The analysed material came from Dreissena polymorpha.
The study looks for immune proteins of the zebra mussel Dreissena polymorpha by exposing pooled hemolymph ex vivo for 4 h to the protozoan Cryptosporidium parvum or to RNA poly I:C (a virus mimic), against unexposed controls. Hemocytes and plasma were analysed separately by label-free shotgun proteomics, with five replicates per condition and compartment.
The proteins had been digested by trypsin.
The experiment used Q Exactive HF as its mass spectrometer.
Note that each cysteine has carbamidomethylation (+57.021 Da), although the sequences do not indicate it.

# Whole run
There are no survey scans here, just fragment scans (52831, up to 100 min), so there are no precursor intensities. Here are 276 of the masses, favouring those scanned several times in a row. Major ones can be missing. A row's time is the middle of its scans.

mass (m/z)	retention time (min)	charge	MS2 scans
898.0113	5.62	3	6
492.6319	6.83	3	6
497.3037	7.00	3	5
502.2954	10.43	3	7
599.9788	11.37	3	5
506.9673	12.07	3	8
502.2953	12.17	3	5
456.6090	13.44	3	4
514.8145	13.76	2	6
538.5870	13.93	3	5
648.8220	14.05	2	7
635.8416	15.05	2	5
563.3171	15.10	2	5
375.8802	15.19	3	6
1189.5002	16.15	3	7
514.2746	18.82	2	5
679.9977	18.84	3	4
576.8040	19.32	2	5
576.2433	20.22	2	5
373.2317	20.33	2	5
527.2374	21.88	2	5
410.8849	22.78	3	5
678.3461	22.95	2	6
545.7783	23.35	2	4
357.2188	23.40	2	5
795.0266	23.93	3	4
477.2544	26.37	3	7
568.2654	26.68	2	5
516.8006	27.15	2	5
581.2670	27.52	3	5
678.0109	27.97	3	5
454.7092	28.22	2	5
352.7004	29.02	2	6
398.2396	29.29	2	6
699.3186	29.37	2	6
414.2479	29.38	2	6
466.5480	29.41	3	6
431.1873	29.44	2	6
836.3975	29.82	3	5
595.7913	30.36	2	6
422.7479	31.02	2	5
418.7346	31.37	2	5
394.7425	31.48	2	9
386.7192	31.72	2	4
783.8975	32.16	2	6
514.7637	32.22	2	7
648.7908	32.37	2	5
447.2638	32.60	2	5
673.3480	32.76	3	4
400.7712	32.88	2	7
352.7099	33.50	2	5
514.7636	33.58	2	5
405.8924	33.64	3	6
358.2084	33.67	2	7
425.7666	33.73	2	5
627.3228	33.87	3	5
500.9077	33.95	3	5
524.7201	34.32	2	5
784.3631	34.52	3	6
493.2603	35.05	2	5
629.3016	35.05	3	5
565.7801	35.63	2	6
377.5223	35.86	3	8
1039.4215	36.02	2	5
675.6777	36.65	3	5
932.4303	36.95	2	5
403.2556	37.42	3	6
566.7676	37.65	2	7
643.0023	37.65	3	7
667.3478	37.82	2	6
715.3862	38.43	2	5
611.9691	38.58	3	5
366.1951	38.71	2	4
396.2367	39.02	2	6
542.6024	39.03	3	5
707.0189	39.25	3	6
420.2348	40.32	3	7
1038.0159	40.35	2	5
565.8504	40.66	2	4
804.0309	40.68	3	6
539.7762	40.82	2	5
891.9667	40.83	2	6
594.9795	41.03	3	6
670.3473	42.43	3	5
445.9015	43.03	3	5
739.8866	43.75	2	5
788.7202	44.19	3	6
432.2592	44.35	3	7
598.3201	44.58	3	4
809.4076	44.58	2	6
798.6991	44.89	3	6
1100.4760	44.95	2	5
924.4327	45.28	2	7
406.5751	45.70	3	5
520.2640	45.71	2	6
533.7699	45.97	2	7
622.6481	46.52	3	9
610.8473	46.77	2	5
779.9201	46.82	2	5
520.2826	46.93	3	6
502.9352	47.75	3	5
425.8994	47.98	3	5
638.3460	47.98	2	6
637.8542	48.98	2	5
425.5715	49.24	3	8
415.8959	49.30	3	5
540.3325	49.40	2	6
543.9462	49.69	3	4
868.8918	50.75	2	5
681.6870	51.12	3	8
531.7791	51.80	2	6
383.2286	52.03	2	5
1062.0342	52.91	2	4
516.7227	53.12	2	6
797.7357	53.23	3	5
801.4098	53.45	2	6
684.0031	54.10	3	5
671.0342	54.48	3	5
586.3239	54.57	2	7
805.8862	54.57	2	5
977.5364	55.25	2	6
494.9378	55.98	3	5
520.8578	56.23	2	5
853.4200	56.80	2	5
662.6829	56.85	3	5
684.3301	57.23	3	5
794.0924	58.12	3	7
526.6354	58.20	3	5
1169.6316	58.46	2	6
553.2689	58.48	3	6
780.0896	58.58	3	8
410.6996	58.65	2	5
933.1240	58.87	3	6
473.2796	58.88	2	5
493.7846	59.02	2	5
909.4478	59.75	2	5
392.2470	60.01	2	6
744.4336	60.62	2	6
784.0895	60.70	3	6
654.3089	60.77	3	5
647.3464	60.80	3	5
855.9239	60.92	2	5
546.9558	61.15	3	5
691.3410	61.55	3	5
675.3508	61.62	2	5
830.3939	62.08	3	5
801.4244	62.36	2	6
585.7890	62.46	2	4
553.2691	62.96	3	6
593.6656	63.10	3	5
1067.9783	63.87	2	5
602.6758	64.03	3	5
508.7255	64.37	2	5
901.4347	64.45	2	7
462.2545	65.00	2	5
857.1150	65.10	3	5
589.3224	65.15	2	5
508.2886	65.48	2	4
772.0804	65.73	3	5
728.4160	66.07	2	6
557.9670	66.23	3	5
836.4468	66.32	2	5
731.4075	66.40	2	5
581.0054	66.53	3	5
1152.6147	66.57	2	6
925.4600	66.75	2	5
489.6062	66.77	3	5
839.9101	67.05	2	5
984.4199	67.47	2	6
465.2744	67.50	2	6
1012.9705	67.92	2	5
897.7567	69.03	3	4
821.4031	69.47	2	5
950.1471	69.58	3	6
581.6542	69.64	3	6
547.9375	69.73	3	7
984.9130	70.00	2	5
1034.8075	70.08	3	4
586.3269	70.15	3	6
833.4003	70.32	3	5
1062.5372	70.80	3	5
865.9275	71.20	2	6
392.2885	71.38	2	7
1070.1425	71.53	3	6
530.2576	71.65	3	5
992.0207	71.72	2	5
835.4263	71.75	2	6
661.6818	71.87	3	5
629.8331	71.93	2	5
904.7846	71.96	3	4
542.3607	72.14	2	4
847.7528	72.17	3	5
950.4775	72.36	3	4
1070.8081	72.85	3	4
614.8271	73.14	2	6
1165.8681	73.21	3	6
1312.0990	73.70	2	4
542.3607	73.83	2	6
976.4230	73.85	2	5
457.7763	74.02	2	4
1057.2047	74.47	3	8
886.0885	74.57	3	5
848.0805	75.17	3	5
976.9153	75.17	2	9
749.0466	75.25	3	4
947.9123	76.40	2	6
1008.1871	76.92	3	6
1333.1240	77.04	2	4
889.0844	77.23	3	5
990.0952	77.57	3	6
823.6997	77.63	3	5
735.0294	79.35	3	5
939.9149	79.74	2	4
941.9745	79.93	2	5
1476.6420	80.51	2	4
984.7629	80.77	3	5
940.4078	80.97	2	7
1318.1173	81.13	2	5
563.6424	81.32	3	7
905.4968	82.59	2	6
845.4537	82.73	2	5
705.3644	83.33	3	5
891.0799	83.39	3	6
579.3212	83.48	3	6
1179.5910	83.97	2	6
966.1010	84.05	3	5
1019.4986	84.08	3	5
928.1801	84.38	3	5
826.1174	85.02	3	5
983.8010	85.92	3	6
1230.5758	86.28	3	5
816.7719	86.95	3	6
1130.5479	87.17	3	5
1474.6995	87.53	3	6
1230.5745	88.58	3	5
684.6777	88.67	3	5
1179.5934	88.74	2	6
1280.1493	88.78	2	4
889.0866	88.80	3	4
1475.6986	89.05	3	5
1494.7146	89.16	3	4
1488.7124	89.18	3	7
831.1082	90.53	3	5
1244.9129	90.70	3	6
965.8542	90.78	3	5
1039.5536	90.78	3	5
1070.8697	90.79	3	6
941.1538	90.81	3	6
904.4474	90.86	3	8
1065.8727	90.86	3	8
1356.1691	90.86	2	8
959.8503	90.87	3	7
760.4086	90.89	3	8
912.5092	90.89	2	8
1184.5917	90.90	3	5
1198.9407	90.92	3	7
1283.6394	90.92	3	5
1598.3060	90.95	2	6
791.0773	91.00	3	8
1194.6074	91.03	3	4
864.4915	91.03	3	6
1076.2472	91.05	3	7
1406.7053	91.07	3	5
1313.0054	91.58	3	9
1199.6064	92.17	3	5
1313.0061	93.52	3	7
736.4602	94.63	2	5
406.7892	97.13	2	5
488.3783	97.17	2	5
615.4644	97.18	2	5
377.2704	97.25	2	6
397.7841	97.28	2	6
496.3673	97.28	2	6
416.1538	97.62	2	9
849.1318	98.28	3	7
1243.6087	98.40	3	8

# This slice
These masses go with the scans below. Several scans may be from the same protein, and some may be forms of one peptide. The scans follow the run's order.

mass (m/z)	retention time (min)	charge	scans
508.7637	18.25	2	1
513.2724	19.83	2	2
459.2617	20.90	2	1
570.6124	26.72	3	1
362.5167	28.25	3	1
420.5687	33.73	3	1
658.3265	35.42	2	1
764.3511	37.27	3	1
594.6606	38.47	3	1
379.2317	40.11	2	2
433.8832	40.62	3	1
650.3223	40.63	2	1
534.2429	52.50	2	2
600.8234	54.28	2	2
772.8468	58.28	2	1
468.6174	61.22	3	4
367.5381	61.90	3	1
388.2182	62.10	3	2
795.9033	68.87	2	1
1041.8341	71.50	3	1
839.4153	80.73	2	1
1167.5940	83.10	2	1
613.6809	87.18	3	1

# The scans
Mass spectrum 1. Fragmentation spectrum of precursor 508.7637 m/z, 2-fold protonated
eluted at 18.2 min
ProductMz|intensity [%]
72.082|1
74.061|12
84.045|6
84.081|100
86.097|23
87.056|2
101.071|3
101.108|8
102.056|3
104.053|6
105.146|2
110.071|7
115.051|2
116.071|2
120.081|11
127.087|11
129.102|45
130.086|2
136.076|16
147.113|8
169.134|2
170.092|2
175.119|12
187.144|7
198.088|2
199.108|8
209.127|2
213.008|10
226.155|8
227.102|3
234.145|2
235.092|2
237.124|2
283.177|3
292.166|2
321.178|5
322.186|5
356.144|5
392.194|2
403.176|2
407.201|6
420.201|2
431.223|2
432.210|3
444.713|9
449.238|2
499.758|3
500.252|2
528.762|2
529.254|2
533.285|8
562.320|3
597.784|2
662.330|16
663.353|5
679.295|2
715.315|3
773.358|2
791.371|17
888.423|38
Candidate: KPEEINMR
Certainty: 99%
Peak identities: 84.045 = Imm-E-H2O, 84.081 = Imm-K-NH3, 86.097 = Imm-L/I, 87.056 = Imm-N, 101.108 = a1, 102.056 = Imm-E, 104.053 = Imm-M, 175.119 = y1, 209.127 = b2-NH3, 226.155 = b2, 356.144 = int PEE, 403.176 = y3-NH3, 420.201 = y3, 444.713 = y7++, 499.758 = precursor-H2O++, 500.252 = precursor-NH3++, 533.285 = y4, 662.330 = y5, 773.358 = y6-H2O, 791.371 = y6, 888.423 = y7

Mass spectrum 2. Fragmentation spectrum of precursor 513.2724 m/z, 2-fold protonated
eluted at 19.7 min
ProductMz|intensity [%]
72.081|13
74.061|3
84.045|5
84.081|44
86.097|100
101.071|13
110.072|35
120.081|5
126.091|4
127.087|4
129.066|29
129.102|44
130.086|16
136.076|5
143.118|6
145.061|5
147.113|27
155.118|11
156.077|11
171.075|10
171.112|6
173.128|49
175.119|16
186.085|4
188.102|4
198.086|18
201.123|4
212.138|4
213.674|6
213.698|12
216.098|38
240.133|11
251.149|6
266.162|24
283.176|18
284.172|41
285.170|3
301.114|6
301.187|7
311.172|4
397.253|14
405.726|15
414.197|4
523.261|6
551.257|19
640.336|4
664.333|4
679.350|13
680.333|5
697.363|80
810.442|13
Candidate: AGSLGQDLHK
Certainty: 99%
Peak identities: 84.045 = Imm-Q-NH3, 84.081 = Imm-K-NH3, 86.097 = Imm-L/I, 101.071 = a2, 110.072 = Imm-H, 129.066 = b2, 129.102 = y1-H2O, 130.086 = y1-NH3, 143.118 = int LG-CO, 145.061 = int GS, 147.113 = y1, 171.112 = int LG, 173.128 = int SL-CO, 186.085 = int GQ, 188.102 = a3, 198.086 = b3-H2O, 201.123 = int SL, 216.098 = b3, 251.149 = int LH, 266.162 = y2-H2O, 284.172 = y2, 301.114 = int GQD, 311.172 = b4-H2O, 397.253 = y3, 405.726 = y7++, 414.197 = int LGQD, 640.336 = y5, 679.350 = y6-H2O, 680.333 = y6-NH3, 697.363 = y6, 810.442 = y7

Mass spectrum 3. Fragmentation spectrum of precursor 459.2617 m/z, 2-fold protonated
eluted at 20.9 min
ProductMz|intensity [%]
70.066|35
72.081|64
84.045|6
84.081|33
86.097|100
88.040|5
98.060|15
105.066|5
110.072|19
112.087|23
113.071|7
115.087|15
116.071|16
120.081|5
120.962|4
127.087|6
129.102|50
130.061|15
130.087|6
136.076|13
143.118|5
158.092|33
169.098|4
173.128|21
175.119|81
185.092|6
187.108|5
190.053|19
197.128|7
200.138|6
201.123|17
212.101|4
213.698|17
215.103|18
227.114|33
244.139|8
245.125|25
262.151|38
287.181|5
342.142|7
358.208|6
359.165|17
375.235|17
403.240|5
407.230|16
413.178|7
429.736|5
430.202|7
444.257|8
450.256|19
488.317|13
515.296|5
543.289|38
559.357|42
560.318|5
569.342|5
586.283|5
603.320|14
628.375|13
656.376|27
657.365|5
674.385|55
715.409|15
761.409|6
Candidate: SRDALLSR
Certainty: 99%
Peak identities: 86.097 = Imm-L/I, 88.040 = Imm-D, 112.087 = Imm-R-NH3, 158.092 = y1-NH3, 173.128 = int LS-CO, 175.119 = y1, 201.123 = int LS, 227.114 = b2-NH3, 244.139 = b2, 245.125 = y2-NH3, 262.151 = y2, 342.142 = b3-NH3, 358.208 = y3-NH3, 359.165 = b3, 375.235 = y3, 407.230 = y7-NH3++, 413.178 = b4-NH3, 430.202 = b4, 450.256 = precursor-H2O++, 488.317 = y4, 515.296 = a5, 543.289 = b5, 559.357 = y5, 628.375 = a6, 656.376 = b6, 657.365 = y6-NH3, 674.385 = y6

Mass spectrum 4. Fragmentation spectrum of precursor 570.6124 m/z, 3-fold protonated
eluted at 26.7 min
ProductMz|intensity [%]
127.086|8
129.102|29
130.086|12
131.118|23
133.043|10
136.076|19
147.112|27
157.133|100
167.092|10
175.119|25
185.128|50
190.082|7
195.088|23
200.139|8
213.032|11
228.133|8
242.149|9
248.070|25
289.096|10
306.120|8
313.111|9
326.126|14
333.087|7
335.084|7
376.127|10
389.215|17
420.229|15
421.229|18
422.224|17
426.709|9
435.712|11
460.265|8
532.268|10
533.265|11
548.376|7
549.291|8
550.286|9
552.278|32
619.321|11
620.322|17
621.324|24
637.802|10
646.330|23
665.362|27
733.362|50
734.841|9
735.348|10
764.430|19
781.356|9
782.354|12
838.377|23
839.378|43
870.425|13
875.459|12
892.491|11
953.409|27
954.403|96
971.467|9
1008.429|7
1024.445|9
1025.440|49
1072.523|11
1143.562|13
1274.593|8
Candidate: LQGHMATTHSGEVWR
Certainty: 99%
Peak identities: 175.119 = y1, 242.149 = b2, 426.709 = y7-H2O++, 435.712 = y7++, 460.265 = y3, 637.802 = y11++, 646.330 = y5, 733.362 = y6, 734.841 = y13++, 735.348 = y13++ 13C, 870.425 = y7, 971.467 = y8, 1072.523 = y9, 1143.562 = y10, 1274.593 = y11

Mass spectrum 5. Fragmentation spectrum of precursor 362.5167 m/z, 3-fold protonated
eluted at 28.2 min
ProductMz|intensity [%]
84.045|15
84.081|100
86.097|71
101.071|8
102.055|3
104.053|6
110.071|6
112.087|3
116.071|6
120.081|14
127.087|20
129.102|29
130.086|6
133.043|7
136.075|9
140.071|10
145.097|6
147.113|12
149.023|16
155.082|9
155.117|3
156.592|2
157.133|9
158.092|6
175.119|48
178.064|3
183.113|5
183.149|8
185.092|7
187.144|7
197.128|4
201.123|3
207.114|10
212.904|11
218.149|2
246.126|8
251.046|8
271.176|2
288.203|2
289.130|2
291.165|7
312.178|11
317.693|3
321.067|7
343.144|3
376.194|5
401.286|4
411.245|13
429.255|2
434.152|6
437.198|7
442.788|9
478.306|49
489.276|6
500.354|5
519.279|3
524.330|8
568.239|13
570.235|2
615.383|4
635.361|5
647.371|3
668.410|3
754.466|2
Candidate: CCIQIVHR
Certainty: 99%
Peak identities: 84.045 = Imm-Q-NH3, 86.097 = Imm-L/I, 101.071 = Imm-Q, 110.071 = Imm-H, 112.087 = Imm-R-NH3, 133.043 = a1, 156.592 = y2++, 158.092 = y1-NH3, 175.119 = y1, 312.178 = y2, 321.067 = b2, 411.245 = y3, 434.152 = b3, 524.330 = y4, 635.361 = y5-NH3

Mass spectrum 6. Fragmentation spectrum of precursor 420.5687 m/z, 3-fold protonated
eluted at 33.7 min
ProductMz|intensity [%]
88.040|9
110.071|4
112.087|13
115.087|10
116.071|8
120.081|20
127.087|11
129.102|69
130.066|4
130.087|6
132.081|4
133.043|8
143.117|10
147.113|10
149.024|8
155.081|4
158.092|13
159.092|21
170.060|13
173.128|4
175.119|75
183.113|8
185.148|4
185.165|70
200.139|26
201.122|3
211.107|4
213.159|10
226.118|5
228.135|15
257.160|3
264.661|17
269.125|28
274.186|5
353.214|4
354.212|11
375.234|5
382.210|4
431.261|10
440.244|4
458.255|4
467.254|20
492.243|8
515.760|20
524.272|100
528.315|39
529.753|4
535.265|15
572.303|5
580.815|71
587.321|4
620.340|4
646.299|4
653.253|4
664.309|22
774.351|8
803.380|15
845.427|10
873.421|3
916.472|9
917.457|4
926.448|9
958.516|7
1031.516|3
Candidate: VLNLRECTVR
Certainty: 99%
Peak identities: 112.087 = Imm-R-NH3, 133.043 = Imm-C(cam), 158.092 = y1-NH3, 173.128 = int TV-CO, 175.119 = y1, 183.113 = int TV-H2O, 185.165 = a2, 200.139 = int LN-CO, 201.122 = int TV, 213.159 = b2, 228.135 = int LN, 257.160 = y2-NH3, 274.186 = y2, 354.212 = b6-H2O++, 375.234 = y3, 467.254 = y7++, 515.760 = y8-NH3++, 524.272 = y8++, 535.265 = y4, 572.303 = y9-NH3++, 580.815 = y9++, 646.299 = y5-H2O, 664.309 = y5, 803.380 = y6-NH3, 916.472 = y7-NH3

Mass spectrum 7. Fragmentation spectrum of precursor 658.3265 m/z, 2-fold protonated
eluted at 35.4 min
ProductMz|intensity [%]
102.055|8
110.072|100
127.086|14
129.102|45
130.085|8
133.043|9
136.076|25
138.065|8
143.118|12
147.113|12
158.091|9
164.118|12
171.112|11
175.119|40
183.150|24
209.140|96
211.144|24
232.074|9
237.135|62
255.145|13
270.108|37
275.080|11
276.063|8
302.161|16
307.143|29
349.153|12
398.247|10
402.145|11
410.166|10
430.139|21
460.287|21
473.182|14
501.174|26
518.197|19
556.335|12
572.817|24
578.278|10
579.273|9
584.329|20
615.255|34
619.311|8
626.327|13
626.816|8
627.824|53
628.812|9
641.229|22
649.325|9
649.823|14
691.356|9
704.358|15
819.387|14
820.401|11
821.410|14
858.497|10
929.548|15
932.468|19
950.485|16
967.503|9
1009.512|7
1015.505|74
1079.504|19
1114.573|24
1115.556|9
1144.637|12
Candidate: HVM[+15.9949]IDEDLTAR
Certainty: 90%
Peak identities: 102.055 = Imm-E, 110.072 = Imm-H, 158.091 = y1-NH3, 175.119 = y1, 209.140 = a2, 237.135 = b2, 460.287 = y4, 704.358 = y6, 819.387 = y7, 932.468 = y8, 1015.505 = y9-CH4SO, 1079.504 = y9, 1114.573 = y10-CH4SO

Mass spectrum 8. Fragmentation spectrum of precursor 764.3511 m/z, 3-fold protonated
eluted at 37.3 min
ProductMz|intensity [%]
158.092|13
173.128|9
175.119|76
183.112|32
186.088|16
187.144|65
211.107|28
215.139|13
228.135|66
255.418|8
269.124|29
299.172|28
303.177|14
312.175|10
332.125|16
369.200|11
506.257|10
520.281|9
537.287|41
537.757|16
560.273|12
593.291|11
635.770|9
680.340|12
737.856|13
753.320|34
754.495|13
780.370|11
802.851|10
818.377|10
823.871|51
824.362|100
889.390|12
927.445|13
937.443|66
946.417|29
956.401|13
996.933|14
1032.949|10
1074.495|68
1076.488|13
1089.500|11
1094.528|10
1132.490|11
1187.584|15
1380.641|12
Candidate: INATNMGDDTALHLACSHGHR
Certainty: 99%
Peak identities: 158.092 = y1-NH3, 175.119 = y1, 186.088 = int NA, 211.107 = b2-NH3, 228.135 = b2, 299.172 = b3, 312.175 = y2, 369.200 = y3, 506.257 = y4, 537.757 = y9++, 593.291 = y5, 680.340 = y12++, 737.856 = y13++, 753.320 = y6, 823.871 = y15++, 824.362 = y7, 889.390 = y16++, 937.443 = y8, 946.417 = y17++, 996.933 = y18++, 1074.495 = y9, 1089.500 = y20++, 1187.584 = y10

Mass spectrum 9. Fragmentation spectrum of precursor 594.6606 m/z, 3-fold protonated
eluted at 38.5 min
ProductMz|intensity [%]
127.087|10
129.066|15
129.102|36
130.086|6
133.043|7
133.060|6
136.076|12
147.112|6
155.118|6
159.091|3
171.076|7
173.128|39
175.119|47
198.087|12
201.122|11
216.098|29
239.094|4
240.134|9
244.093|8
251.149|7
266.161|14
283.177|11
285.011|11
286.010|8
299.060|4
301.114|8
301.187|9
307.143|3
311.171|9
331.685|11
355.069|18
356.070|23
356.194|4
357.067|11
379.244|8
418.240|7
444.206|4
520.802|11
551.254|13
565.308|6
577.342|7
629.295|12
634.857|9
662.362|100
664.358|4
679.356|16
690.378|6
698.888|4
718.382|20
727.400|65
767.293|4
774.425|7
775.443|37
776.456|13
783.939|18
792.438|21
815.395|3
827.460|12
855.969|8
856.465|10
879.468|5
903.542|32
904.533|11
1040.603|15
Against scan 2, the neutral mass is about 756.43 Da heavier. The peaks in common include that scan's b2 and b3. Shifted by that mass, divided by the ion's charge: scan 2's y1 to 903.542 (y7 here), y2 to 1040.603 (y8 here), y7++ to 783.939 (y13++ here).
Candidate: AGSLGQDLHKIPFKDR
Certainty: 99%
Peak identities: 129.066 = b2, 173.128 = int SL-CO, 175.119 = y1, 198.087 = b3-H2O, 201.122 = int SL, 216.098 = b3, 244.093 = int QD, 251.149 = int LH, 266.161 = int HK, 301.114 = int GQD, 311.171 = b4-H2O, 331.685 = y5++, 379.244 = int LHK, 418.240 = y3, 520.802 = y8++, 565.308 = y4, 577.342 = y9++, 629.295 = b7, 634.857 = y10++, 662.362 = y5, 690.378 = y11-NH3++, 698.888 = y11++, 727.400 = y12++, 775.443 = y6, 783.939 = y13++, 827.460 = y14++, 855.969 = y15++, 856.465 = y15++ 13C, 903.542 = y7, 1040.603 = y8

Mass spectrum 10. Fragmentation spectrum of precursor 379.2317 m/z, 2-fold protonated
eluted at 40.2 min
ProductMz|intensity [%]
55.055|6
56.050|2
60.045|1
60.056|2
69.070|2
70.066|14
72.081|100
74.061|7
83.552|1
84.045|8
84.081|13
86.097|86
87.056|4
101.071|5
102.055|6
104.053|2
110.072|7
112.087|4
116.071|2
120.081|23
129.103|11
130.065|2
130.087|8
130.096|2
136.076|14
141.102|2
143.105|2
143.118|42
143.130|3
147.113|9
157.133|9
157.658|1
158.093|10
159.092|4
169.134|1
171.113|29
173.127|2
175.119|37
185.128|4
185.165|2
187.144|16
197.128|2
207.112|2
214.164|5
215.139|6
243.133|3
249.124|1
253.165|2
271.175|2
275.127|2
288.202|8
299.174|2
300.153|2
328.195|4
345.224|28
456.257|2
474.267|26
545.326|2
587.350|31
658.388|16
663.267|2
Candidate: VALEGLR
Certainty: 99%
Peak identities: 72.081 = Imm-V, 84.045 = Imm-E-H2O, 86.097 = Imm-L/I, 102.055 = Imm-E, 112.087 = Imm-R-NH3, 143.118 = a2, 157.133 = int AL-CO, 158.093 = y1-NH3, 171.113 = b2, 175.119 = y1, 185.128 = int AL, 215.139 = int LE-CO, 243.133 = int LE, 271.175 = y2-NH3, 288.202 = y2, 300.153 = int LEG, 328.195 = y3-NH3, 345.224 = y3, 456.257 = y4-H2O, 474.267 = y4, 587.350 = y5, 658.388 = y6

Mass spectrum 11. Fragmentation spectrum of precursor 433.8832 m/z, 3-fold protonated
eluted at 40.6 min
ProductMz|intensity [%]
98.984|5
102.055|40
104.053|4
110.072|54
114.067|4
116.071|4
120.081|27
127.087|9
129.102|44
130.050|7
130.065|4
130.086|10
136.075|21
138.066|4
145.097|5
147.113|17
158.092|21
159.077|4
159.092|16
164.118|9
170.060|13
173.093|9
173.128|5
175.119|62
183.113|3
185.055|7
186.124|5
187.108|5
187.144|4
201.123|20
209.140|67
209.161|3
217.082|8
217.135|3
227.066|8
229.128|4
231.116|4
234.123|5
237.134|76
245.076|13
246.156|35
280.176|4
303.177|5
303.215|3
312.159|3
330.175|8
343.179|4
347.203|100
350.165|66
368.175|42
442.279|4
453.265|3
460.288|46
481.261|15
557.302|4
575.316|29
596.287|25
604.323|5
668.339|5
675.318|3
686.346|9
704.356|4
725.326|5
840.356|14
Relative to scan 7, this peptide measures about 16.01 Da lighter. Shared peaks include that scan's b2, y1, y4 and y6.
Candidate: HVMIDEDLTAR
Certainty: 99%
Peak identities: 102.055 = Imm-E, 104.053 = Imm-M, 110.072 = Imm-H, 145.097 = int TA-CO, 158.092 = y1-NH3, 173.093 = int TA, 175.119 = y1, 209.140 = a2, 217.082 = int DE-CO, 227.066 = int DE-H2O, 229.128 = y2-NH3, 231.116 = int VM, 237.134 = b2, 245.076 = int DE, 246.156 = y2, 330.175 = y3-NH3, 347.203 = y3, 350.165 = b3-H2O, 368.175 = b3, 442.279 = y4-H2O, 453.265 = a4, 460.288 = y4, 481.261 = b4, 557.302 = y5-H2O, 575.316 = y5, 596.287 = b5, 686.346 = y6-H2O, 704.356 = y6, 725.326 = b6, 840.356 = b7

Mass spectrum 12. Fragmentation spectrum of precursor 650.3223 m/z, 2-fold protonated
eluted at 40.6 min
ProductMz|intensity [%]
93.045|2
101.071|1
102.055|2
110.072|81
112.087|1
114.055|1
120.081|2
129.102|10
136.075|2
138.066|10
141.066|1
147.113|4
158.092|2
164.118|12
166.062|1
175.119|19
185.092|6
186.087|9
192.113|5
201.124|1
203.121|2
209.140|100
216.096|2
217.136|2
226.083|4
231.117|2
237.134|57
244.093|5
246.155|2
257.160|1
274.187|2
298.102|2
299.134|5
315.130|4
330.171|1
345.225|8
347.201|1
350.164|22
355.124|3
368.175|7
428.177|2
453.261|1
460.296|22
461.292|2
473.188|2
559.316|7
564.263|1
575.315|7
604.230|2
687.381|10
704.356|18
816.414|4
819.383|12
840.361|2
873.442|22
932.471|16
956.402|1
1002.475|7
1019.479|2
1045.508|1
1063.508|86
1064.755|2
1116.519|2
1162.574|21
Same neutral mass as scan 11, in a different charge state and at about the same time. The peaks in common include scan 11's b2, b3, b7, y1, y2, y3, y5 and y6.
Candidate: HVMIDEDLTAR
Certainty: 99%
Peak identities: 102.055 = Imm-E, 110.072 = Imm-H, 112.087 = Imm-R-NH3, 158.092 = y1-NH3, 175.119 = y1, 203.121 = int VM-CO, 209.140 = a2, 231.117 = int VM, 237.134 = b2, 246.155 = y2, 347.201 = y3, 350.164 = b3-H2O, 368.175 = b3, 473.188 = int IDED, 575.315 = y5, 704.356 = y6, 819.383 = y7, 840.361 = b7, 932.471 = y8, 1045.508 = y9-H2O, 1063.508 = y9, 1162.574 = y10

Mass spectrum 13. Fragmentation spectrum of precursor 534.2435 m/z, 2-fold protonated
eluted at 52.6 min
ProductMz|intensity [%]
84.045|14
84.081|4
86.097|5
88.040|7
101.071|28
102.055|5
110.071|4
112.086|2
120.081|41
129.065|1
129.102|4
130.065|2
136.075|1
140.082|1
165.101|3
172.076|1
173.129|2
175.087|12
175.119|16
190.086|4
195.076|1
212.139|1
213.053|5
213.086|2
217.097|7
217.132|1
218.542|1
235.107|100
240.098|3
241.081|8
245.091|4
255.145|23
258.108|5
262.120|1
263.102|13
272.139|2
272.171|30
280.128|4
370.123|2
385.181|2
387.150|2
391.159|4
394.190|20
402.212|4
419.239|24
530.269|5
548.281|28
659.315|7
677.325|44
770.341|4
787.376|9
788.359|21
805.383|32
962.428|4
Candidate: DFQEEFPR
Certainty: 99%
Peak identities: 84.045 = Imm-E-H2O, 88.040 = a1, 101.071 = Imm-Q, 102.055 = Imm-E, 112.086 = Imm-R-NH3, 120.081 = Imm-F, 175.119 = y1, 235.107 = a2, 240.098 = int QE-H2O, 245.091 = b2-H2O, 255.145 = y2-NH3, 258.108 = int QE, 263.102 = b2, 272.171 = y2, 387.150 = int QEE, 391.159 = b3, 394.190 = y6-H2O++, 402.212 = y3-NH3, 419.239 = y3, 530.269 = y4-H2O, 548.281 = y4, 659.315 = y5-H2O, 677.325 = y5, 787.376 = y6-H2O, 788.359 = y6-NH3, 805.383 = y6

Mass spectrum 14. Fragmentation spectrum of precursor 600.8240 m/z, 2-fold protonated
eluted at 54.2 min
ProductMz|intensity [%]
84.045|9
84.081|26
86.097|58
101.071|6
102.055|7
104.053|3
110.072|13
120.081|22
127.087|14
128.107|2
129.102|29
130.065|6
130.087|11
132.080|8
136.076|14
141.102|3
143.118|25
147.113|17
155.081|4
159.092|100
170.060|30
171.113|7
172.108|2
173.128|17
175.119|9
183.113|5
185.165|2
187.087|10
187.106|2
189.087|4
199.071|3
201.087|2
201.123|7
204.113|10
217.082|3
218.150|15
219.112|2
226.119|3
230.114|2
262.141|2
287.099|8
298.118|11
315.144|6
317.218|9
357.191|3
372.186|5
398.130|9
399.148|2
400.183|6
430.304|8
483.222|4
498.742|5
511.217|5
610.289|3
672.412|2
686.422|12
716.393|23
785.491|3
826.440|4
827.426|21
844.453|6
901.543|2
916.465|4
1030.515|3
Candidate: GLWQGNDIVAK
Certainty: 99%
Peak identities: 84.045 = Imm-Q-NH3, 84.081 = Imm-K-NH3, 86.097 = Imm-L/I, 101.071 = Imm-Q, 129.102 = y1-H2O, 130.087 = y1-NH3, 143.118 = a2, 147.113 = y1, 159.092 = Imm-W, 171.113 = b2, 201.123 = y2-NH3, 218.150 = y2, 287.099 = int GND, 315.144 = int WQ, 317.218 = y3, 357.191 = b3, 400.183 = int GNDI, 430.304 = y4, 716.393 = y7, 826.440 = y8-H2O, 827.426 = y8-NH3, 844.453 = y8

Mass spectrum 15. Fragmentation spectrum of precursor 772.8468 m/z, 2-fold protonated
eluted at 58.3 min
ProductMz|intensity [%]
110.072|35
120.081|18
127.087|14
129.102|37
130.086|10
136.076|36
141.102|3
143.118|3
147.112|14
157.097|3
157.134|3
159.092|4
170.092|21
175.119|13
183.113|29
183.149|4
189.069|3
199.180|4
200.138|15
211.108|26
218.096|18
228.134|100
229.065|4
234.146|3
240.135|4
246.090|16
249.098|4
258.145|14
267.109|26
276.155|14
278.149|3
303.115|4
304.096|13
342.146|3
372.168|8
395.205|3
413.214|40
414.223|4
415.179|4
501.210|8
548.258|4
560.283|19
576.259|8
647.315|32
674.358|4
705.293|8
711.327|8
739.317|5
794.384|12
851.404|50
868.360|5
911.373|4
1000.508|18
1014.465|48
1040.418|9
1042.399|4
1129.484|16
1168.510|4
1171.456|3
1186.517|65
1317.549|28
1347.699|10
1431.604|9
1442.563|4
Candidate: INMGDYGFSFHEK
Certainty: 99%
Peak identities: 110.072 = Imm-H, 120.081 = Imm-F, 129.102 = y1-H2O, 130.086 = y1-NH3, 136.076 = Imm-Y, 147.112 = y1, 189.069 = int MG, 200.138 = a2, 211.108 = b2-NH3, 218.096 = int NM-CO, 228.134 = b2, 246.090 = int NM, 249.098 = int HE-H2O, 258.145 = y2-H2O, 267.109 = int HE, 276.155 = y2, 304.096 = int MGD, 342.146 = b3-NH3, 372.168 = int SFH, 395.205 = y3-H2O, 413.214 = y3, 501.210 = int SFHE, 560.283 = y4, 647.315 = y5, 794.384 = y6, 851.404 = y7, 1014.465 = y8, 1129.484 = y9, 1168.510 = y10-H2O, 1186.517 = y10, 1317.549 = y11, 1431.604 = y12

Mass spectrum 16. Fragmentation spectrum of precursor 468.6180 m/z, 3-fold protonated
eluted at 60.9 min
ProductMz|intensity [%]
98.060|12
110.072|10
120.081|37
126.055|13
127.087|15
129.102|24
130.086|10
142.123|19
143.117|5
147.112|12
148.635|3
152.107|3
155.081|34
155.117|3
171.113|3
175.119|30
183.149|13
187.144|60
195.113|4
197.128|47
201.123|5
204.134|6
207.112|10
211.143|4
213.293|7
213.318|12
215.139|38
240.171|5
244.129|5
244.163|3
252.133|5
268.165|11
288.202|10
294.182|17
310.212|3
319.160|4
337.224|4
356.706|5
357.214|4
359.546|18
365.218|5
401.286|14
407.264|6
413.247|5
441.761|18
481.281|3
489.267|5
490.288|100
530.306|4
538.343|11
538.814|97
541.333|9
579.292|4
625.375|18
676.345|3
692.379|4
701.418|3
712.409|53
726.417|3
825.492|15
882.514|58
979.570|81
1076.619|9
Candidate: ITIPPGISSHILR
Certainty: 99%
Peak identities: 110.072 = Imm-H, 127.087 = int PG-CO, 143.117 = int GI-CO, 155.081 = int PG, 171.113 = int GI, 175.119 = y1, 183.149 = int IP-CO, 187.144 = a2, 195.113 = int PP, 197.128 = b2-H2O, 201.123 = int IS, 211.143 = int IP, 215.139 = b2, 252.133 = int PPG, 268.165 = int PGI, 288.202 = y2, 310.212 = b3-H2O, 356.706 = y6++, 359.546 = y10+++, 365.218 = int IPPG, 401.286 = y3, 407.264 = b4-H2O, 413.247 = y7++, 441.761 = y8++, 481.281 = y9-H2O++, 490.288 = y9++, 530.306 = y10-NH3++, 538.343 = y4, 538.814 = y10++, 625.375 = y5, 712.409 = y6, 825.492 = y7, 882.514 = y8, 979.570 = y9, 1076.619 = y10

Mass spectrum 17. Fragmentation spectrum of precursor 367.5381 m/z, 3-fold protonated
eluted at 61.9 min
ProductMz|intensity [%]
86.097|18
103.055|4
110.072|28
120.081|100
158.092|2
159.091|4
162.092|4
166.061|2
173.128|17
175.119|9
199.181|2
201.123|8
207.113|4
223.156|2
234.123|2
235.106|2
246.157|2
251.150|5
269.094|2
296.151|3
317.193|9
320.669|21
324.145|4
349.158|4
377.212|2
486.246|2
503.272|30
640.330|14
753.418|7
Candidate: FSLLHWAAR
Certainty: 99%
Peak identities: 86.097 = Imm-L/I, 110.072 = Imm-H, 120.081 = Imm-F, 158.092 = y1-NH3, 159.091 = Imm-W, 173.128 = int SL-CO, 175.119 = y1, 201.123 = int SL, 207.113 = a2, 223.156 = int LH-CO, 235.106 = b2, 246.157 = y2, 251.150 = int LH, 296.151 = int HW-CO, 317.193 = y3, 320.669 = y5++, 324.145 = int HW, 377.212 = y6++, 486.246 = y4-NH3, 503.272 = y4, 640.330 = y5, 753.418 = y6

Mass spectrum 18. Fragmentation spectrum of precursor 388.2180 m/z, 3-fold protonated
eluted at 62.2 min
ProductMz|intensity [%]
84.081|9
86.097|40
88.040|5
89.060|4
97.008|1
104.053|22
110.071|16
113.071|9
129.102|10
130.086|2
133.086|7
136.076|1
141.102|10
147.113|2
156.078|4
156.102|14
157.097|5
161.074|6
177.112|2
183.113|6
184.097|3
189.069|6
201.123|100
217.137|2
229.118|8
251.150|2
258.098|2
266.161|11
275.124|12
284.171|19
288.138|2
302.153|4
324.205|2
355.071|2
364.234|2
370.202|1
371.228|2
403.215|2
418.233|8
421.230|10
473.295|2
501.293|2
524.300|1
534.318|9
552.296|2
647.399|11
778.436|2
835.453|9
Candidate: DIVGMLLHHK
Certainty: 99%
Peak identities: 84.081 = Imm-K-NH3, 86.097 = Imm-L/I, 88.040 = a1, 104.053 = Imm-M, 110.071 = Imm-H, 129.102 = y1-H2O, 130.086 = y1-NH3, 147.113 = y1, 157.097 = int VG, 161.074 = int GM-CO, 189.069 = int GM, 201.123 = a2, 229.118 = b2, 251.150 = int LH, 266.161 = y2-H2O, 275.124 = int HH, 284.171 = y2, 288.138 = int VGM, 302.153 = int GML, 324.205 = y5++, 364.234 = int LLH, 418.233 = y7++, 421.230 = y3, 501.293 = int LLHH, 534.318 = y4, 647.399 = y5, 778.436 = y6, 835.453 = y7

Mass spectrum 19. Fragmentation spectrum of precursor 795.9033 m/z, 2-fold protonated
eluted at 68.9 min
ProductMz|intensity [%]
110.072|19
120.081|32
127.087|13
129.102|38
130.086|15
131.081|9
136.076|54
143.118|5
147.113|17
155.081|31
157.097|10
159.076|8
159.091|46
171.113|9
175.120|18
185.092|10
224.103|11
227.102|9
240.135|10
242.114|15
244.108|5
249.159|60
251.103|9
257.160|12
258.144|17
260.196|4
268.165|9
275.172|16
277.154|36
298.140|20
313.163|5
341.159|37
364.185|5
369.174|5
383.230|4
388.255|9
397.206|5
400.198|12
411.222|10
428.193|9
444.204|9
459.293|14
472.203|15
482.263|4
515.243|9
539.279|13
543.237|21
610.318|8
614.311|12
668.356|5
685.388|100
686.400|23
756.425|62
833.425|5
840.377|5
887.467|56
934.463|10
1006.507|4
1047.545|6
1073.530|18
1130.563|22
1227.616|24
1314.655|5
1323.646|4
Candidate: LYSPGWMAPEALQK
Certainty: 99%
Peak identities: 127.087 = int PG-CO, 129.102 = y1-H2O, 130.086 = y1-NH3, 136.076 = Imm-Y, 147.113 = y1, 155.081 = int PG, 157.097 = int SP-CO, 159.091 = Imm-W, 185.092 = int SP, 224.103 = int SPG-H2O, 227.102 = int PE, 242.114 = int SPG, 244.108 = int GW, 249.159 = a2, 251.103 = int YS, 257.160 = y2-H2O, 258.144 = y2-NH3, 275.172 = y2, 277.154 = b2, 298.140 = int APE, 341.159 = int PGW, 364.185 = b3, 369.174 = int APEA, 388.255 = y3, 411.222 = int PEAL, 428.193 = int SPGW, 459.293 = y4, 472.203 = int PGWM, 539.279 = int PEALQ, 543.237 = int PGWMA, 614.311 = y11++, 668.356 = y6-NH3, 685.388 = y6, 756.425 = y7, 887.467 = y8, 1130.563 = y10, 1227.616 = y11, 1314.655 = y12

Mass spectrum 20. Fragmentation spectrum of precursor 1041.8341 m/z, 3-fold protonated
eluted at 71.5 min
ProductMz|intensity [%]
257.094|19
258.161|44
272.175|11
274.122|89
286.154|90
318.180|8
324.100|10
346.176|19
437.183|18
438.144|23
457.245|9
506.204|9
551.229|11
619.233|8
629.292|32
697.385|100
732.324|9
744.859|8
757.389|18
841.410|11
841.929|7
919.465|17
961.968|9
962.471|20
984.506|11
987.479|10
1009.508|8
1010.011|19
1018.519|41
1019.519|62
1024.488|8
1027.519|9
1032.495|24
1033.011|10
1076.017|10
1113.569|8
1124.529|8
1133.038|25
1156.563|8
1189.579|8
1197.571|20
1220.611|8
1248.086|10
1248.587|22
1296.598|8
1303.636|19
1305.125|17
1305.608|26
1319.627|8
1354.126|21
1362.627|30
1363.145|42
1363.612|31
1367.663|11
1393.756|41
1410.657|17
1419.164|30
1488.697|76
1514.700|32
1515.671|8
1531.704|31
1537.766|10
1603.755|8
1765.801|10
Candidate: VWLDNTENDLNQGDDHRFSLLHWAAR isolated at M+1
Certainty: 90%
Peak identities: 258.161 = a2, 286.154 = b2, 697.385 = y11++, 961.968 = y16++, 962.471 = y16++ 13C, 1009.508 = y17-H2O++, 1010.011 = y17-NH3++, 1018.519 = y17++, 1076.017 = y18++, 1124.529 = y19-NH3++, 1133.038 = y19++, 1197.571 = y20++, 1248.086 = y21++, 1248.587 = y21++ 13C, 1296.598 = b11-H2O, 1305.125 = y22++, 1354.126 = y23-NH3++, 1362.627 = y23++, 1393.756 = y11, 1410.657 = y24-NH3++, 1419.164 = y24++

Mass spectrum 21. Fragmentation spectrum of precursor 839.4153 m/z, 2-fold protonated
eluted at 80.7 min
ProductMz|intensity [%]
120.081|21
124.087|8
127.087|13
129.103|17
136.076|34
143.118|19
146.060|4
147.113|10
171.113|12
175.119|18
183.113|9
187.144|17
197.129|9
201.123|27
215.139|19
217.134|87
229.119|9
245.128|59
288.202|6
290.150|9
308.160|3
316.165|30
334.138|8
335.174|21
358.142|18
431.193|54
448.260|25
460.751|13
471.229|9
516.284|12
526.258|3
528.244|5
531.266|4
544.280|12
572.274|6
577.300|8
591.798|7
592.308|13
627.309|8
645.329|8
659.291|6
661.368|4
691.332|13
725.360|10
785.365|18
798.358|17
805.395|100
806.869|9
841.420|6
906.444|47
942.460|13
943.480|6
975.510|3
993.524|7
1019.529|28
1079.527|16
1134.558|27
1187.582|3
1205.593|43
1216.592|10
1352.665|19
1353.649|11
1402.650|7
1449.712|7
Candidate: EVPFADLTPMEIGMK
Certainty: 99%
Peak identities: 120.081 = Imm-F, 129.103 = y1-H2O, 147.113 = y1, 201.123 = a2, 229.119 = b2, 308.160 = b3-H2O, 316.165 = int PFA, 334.138 = int FAD, 335.174 = y3, 358.142 = int PME, 431.193 = int PFAD, 448.260 = y4, 471.229 = int PMEI, 516.284 = a5, 544.280 = b5, 577.300 = y5, 645.329 = int PFADLT, 659.291 = int PMEIGM, 725.360 = y13++, 805.395 = y7, 906.444 = y8, 1019.529 = y9, 1134.558 = y10, 1187.582 = y11-H2O, 1205.593 = y11, 1352.665 = y12, 1449.712 = y13

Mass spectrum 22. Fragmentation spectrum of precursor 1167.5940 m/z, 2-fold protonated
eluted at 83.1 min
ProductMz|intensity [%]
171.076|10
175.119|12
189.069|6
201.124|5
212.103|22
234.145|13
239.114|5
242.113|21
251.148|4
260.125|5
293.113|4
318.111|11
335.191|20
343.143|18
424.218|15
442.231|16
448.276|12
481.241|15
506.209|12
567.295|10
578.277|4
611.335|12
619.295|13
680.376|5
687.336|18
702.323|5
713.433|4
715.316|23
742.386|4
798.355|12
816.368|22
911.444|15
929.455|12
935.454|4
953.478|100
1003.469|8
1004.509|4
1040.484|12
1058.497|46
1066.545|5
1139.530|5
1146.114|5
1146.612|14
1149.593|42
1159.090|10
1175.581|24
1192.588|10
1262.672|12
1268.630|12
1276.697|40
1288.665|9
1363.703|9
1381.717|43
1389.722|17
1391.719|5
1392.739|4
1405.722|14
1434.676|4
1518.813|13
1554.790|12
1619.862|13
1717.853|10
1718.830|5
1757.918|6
Candidate: GMEFLHTLEPLIPNMYLTSK
Certainty: 99%
Peak identities: 189.069 = b2, 212.103 = int PN, 234.145 = y2, 239.114 = int HT, 251.148 = int LH, 318.111 = b3, 335.191 = y3, 343.143 = int PNM, 448.276 = y4, 481.241 = int HTLE, 506.209 = int PNMY, 578.277 = b10++, 611.335 = y5, 715.316 = b6, 742.386 = y6, 798.355 = b7-H2O, 816.368 = b7, 911.444 = b8-H2O, 929.455 = b8, 935.454 = y8-H2O, 953.478 = y8, 1040.484 = b9-H2O, 1058.497 = b9, 1066.545 = y9, 1159.090 = precursor-NH3++, 1268.630 = b11, 1276.697 = y11, 1363.703 = b12-H2O, 1381.717 = b12, 1405.722 = y12, 1518.813 = y13, 1619.862 = y14

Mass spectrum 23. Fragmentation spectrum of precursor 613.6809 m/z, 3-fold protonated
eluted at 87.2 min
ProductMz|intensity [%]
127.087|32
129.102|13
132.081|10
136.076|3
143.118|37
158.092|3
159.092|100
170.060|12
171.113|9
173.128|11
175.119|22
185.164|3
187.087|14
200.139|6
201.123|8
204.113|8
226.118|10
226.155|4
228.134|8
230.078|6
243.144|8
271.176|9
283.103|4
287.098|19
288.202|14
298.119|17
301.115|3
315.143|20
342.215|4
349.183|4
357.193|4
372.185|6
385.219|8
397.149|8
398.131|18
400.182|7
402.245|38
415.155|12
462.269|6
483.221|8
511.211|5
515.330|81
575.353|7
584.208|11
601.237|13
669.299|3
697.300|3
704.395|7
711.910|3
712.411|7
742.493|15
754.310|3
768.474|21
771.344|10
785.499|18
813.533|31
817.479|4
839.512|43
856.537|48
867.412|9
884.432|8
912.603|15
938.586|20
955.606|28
Compared with scan 14, the neutral mass is about 638.39 Da heavier. Recurring here: scan 14's b2 and b3. Moved by the same mass: scan 14's y1 to 785.499 (y6 here), y2 to 856.537 (y7 here), y3 to 955.606 (y8 here).
Candidate: GLWQGNDIVAK[+43.0058]VLNLR
Certainty: 90%
Peak identities: 143.118 = a2, 158.092 = y1-NH3, 159.092 = Imm-W, 171.113 = b2, 175.119 = y1, 200.139 = int LN-CO, 228.134 = int LN, 230.078 = int ND, 243.144 = int AK[+43.0058], 271.176 = y2-NH3, 287.098 = int GND, 288.202 = y2, 315.143 = int WQ, 342.215 = int VAK[+43.0058], 357.193 = b3, 385.219 = y3-NH3, 400.182 = int GNDI, 402.245 = y3, 415.155 = int QGND, 515.330 = y4, 754.310 = b7-NH3, 768.474 = y6-NH3, 771.344 = b7, 785.499 = y6, 839.512 = y7-NH3, 856.537 = y7, 884.432 = b8, 938.586 = y8-NH3, 955.606 = y8

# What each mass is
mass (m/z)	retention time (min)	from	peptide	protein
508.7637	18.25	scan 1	KPEEINMR	Protein kinase domain-containing protein (A0A9D4K8C6)
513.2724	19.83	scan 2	AGSLGQDLHK	Protein kinase domain-containing protein (A0A9D4K8C6)
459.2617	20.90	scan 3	SRDALLSR	Protein kinase domain-containing protein (A0A9D4K8C6)
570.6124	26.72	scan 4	LQGHMATTHSGEVWR	Protein kinase domain-containing protein (A0A9D4K8C6)
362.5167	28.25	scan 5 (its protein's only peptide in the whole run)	CCIQIVHR	Caspase family p20 domain-containing protein (A0A9D4MWF1) (rests on one peptide)
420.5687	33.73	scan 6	VLNLRECTVR	Protein kinase domain-containing protein (A0A9D4K8C6)
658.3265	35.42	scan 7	HVM[+15.9949]IDEDLTAR	Protein kinase domain-containing protein (A0A9D4K8C6)
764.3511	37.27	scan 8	INATNMGDDTALHLACSHGHR	Protein kinase domain-containing protein (A0A9D4K8C6)
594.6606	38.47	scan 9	AGSLGQDLHKIPFKDR	Protein kinase domain-containing protein (A0A9D4K8C6)
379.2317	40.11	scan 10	VALEGLR	Protein kinase domain-containing protein (A0A9D4K8C6)
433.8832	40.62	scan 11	HVMIDEDLTAR	Protein kinase domain-containing protein (A0A9D4K8C6)
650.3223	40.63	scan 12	HVMIDEDLTAR	Protein kinase domain-containing protein (A0A9D4K8C6)
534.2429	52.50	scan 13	DFQEEFPR	Protein kinase domain-containing protein (A0A9D4K8C6)
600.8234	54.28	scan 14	GLWQGNDIVAK	Protein kinase domain-containing protein (A0A9D4K8C6)
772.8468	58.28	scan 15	INMGDYGFSFHEK	Protein kinase domain-containing protein (A0A9D4K8C6)
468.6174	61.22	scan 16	ITIPPGISSHILR	Protein kinase domain-containing protein (A0A9D4K8C6)
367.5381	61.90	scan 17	FSLLHWAAR	Protein kinase domain-containing protein (A0A9D4K8C6)
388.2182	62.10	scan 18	DIVGMLLHHK	Protein kinase domain-containing protein (A0A9D4K8C6)
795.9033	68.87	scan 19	LYSPGWMAPEALQK	Protein kinase domain-containing protein (A0A9D4K8C6)
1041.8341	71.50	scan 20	VWLDNTENDLNQGDDHRFSLLHWAAR isolated at M+1	Protein kinase domain-containing protein (A0A9D4K8C6)
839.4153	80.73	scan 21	EVPFADLTPMEIGMK	Protein kinase domain-containing protein (A0A9D4K8C6)
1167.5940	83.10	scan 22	GMEFLHTLEPLIPNMYLTSK	Protein kinase domain-containing protein (A0A9D4K8C6)
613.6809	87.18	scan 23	GLWQGNDIVAK[+43.0058]VLNLR	Protein kinase domain-containing protein (A0A9D4K8C6)

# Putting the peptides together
- Scans 1, 2, 3, 4, 6, 7, 8, 9, 10, 11, 12, 13, 14, 15, 16, 17, 18, 19, 20, 21, 22 and 23: 20 peptides of Protein kinase domain-containing protein (DPMN_108067, A0A9D4K8C6). These scans cover residues 18-43, 60-90, 152-167, 176-183, 194-229, 233-240, 301-344, 347-368 and 386-420 of its 445 residues.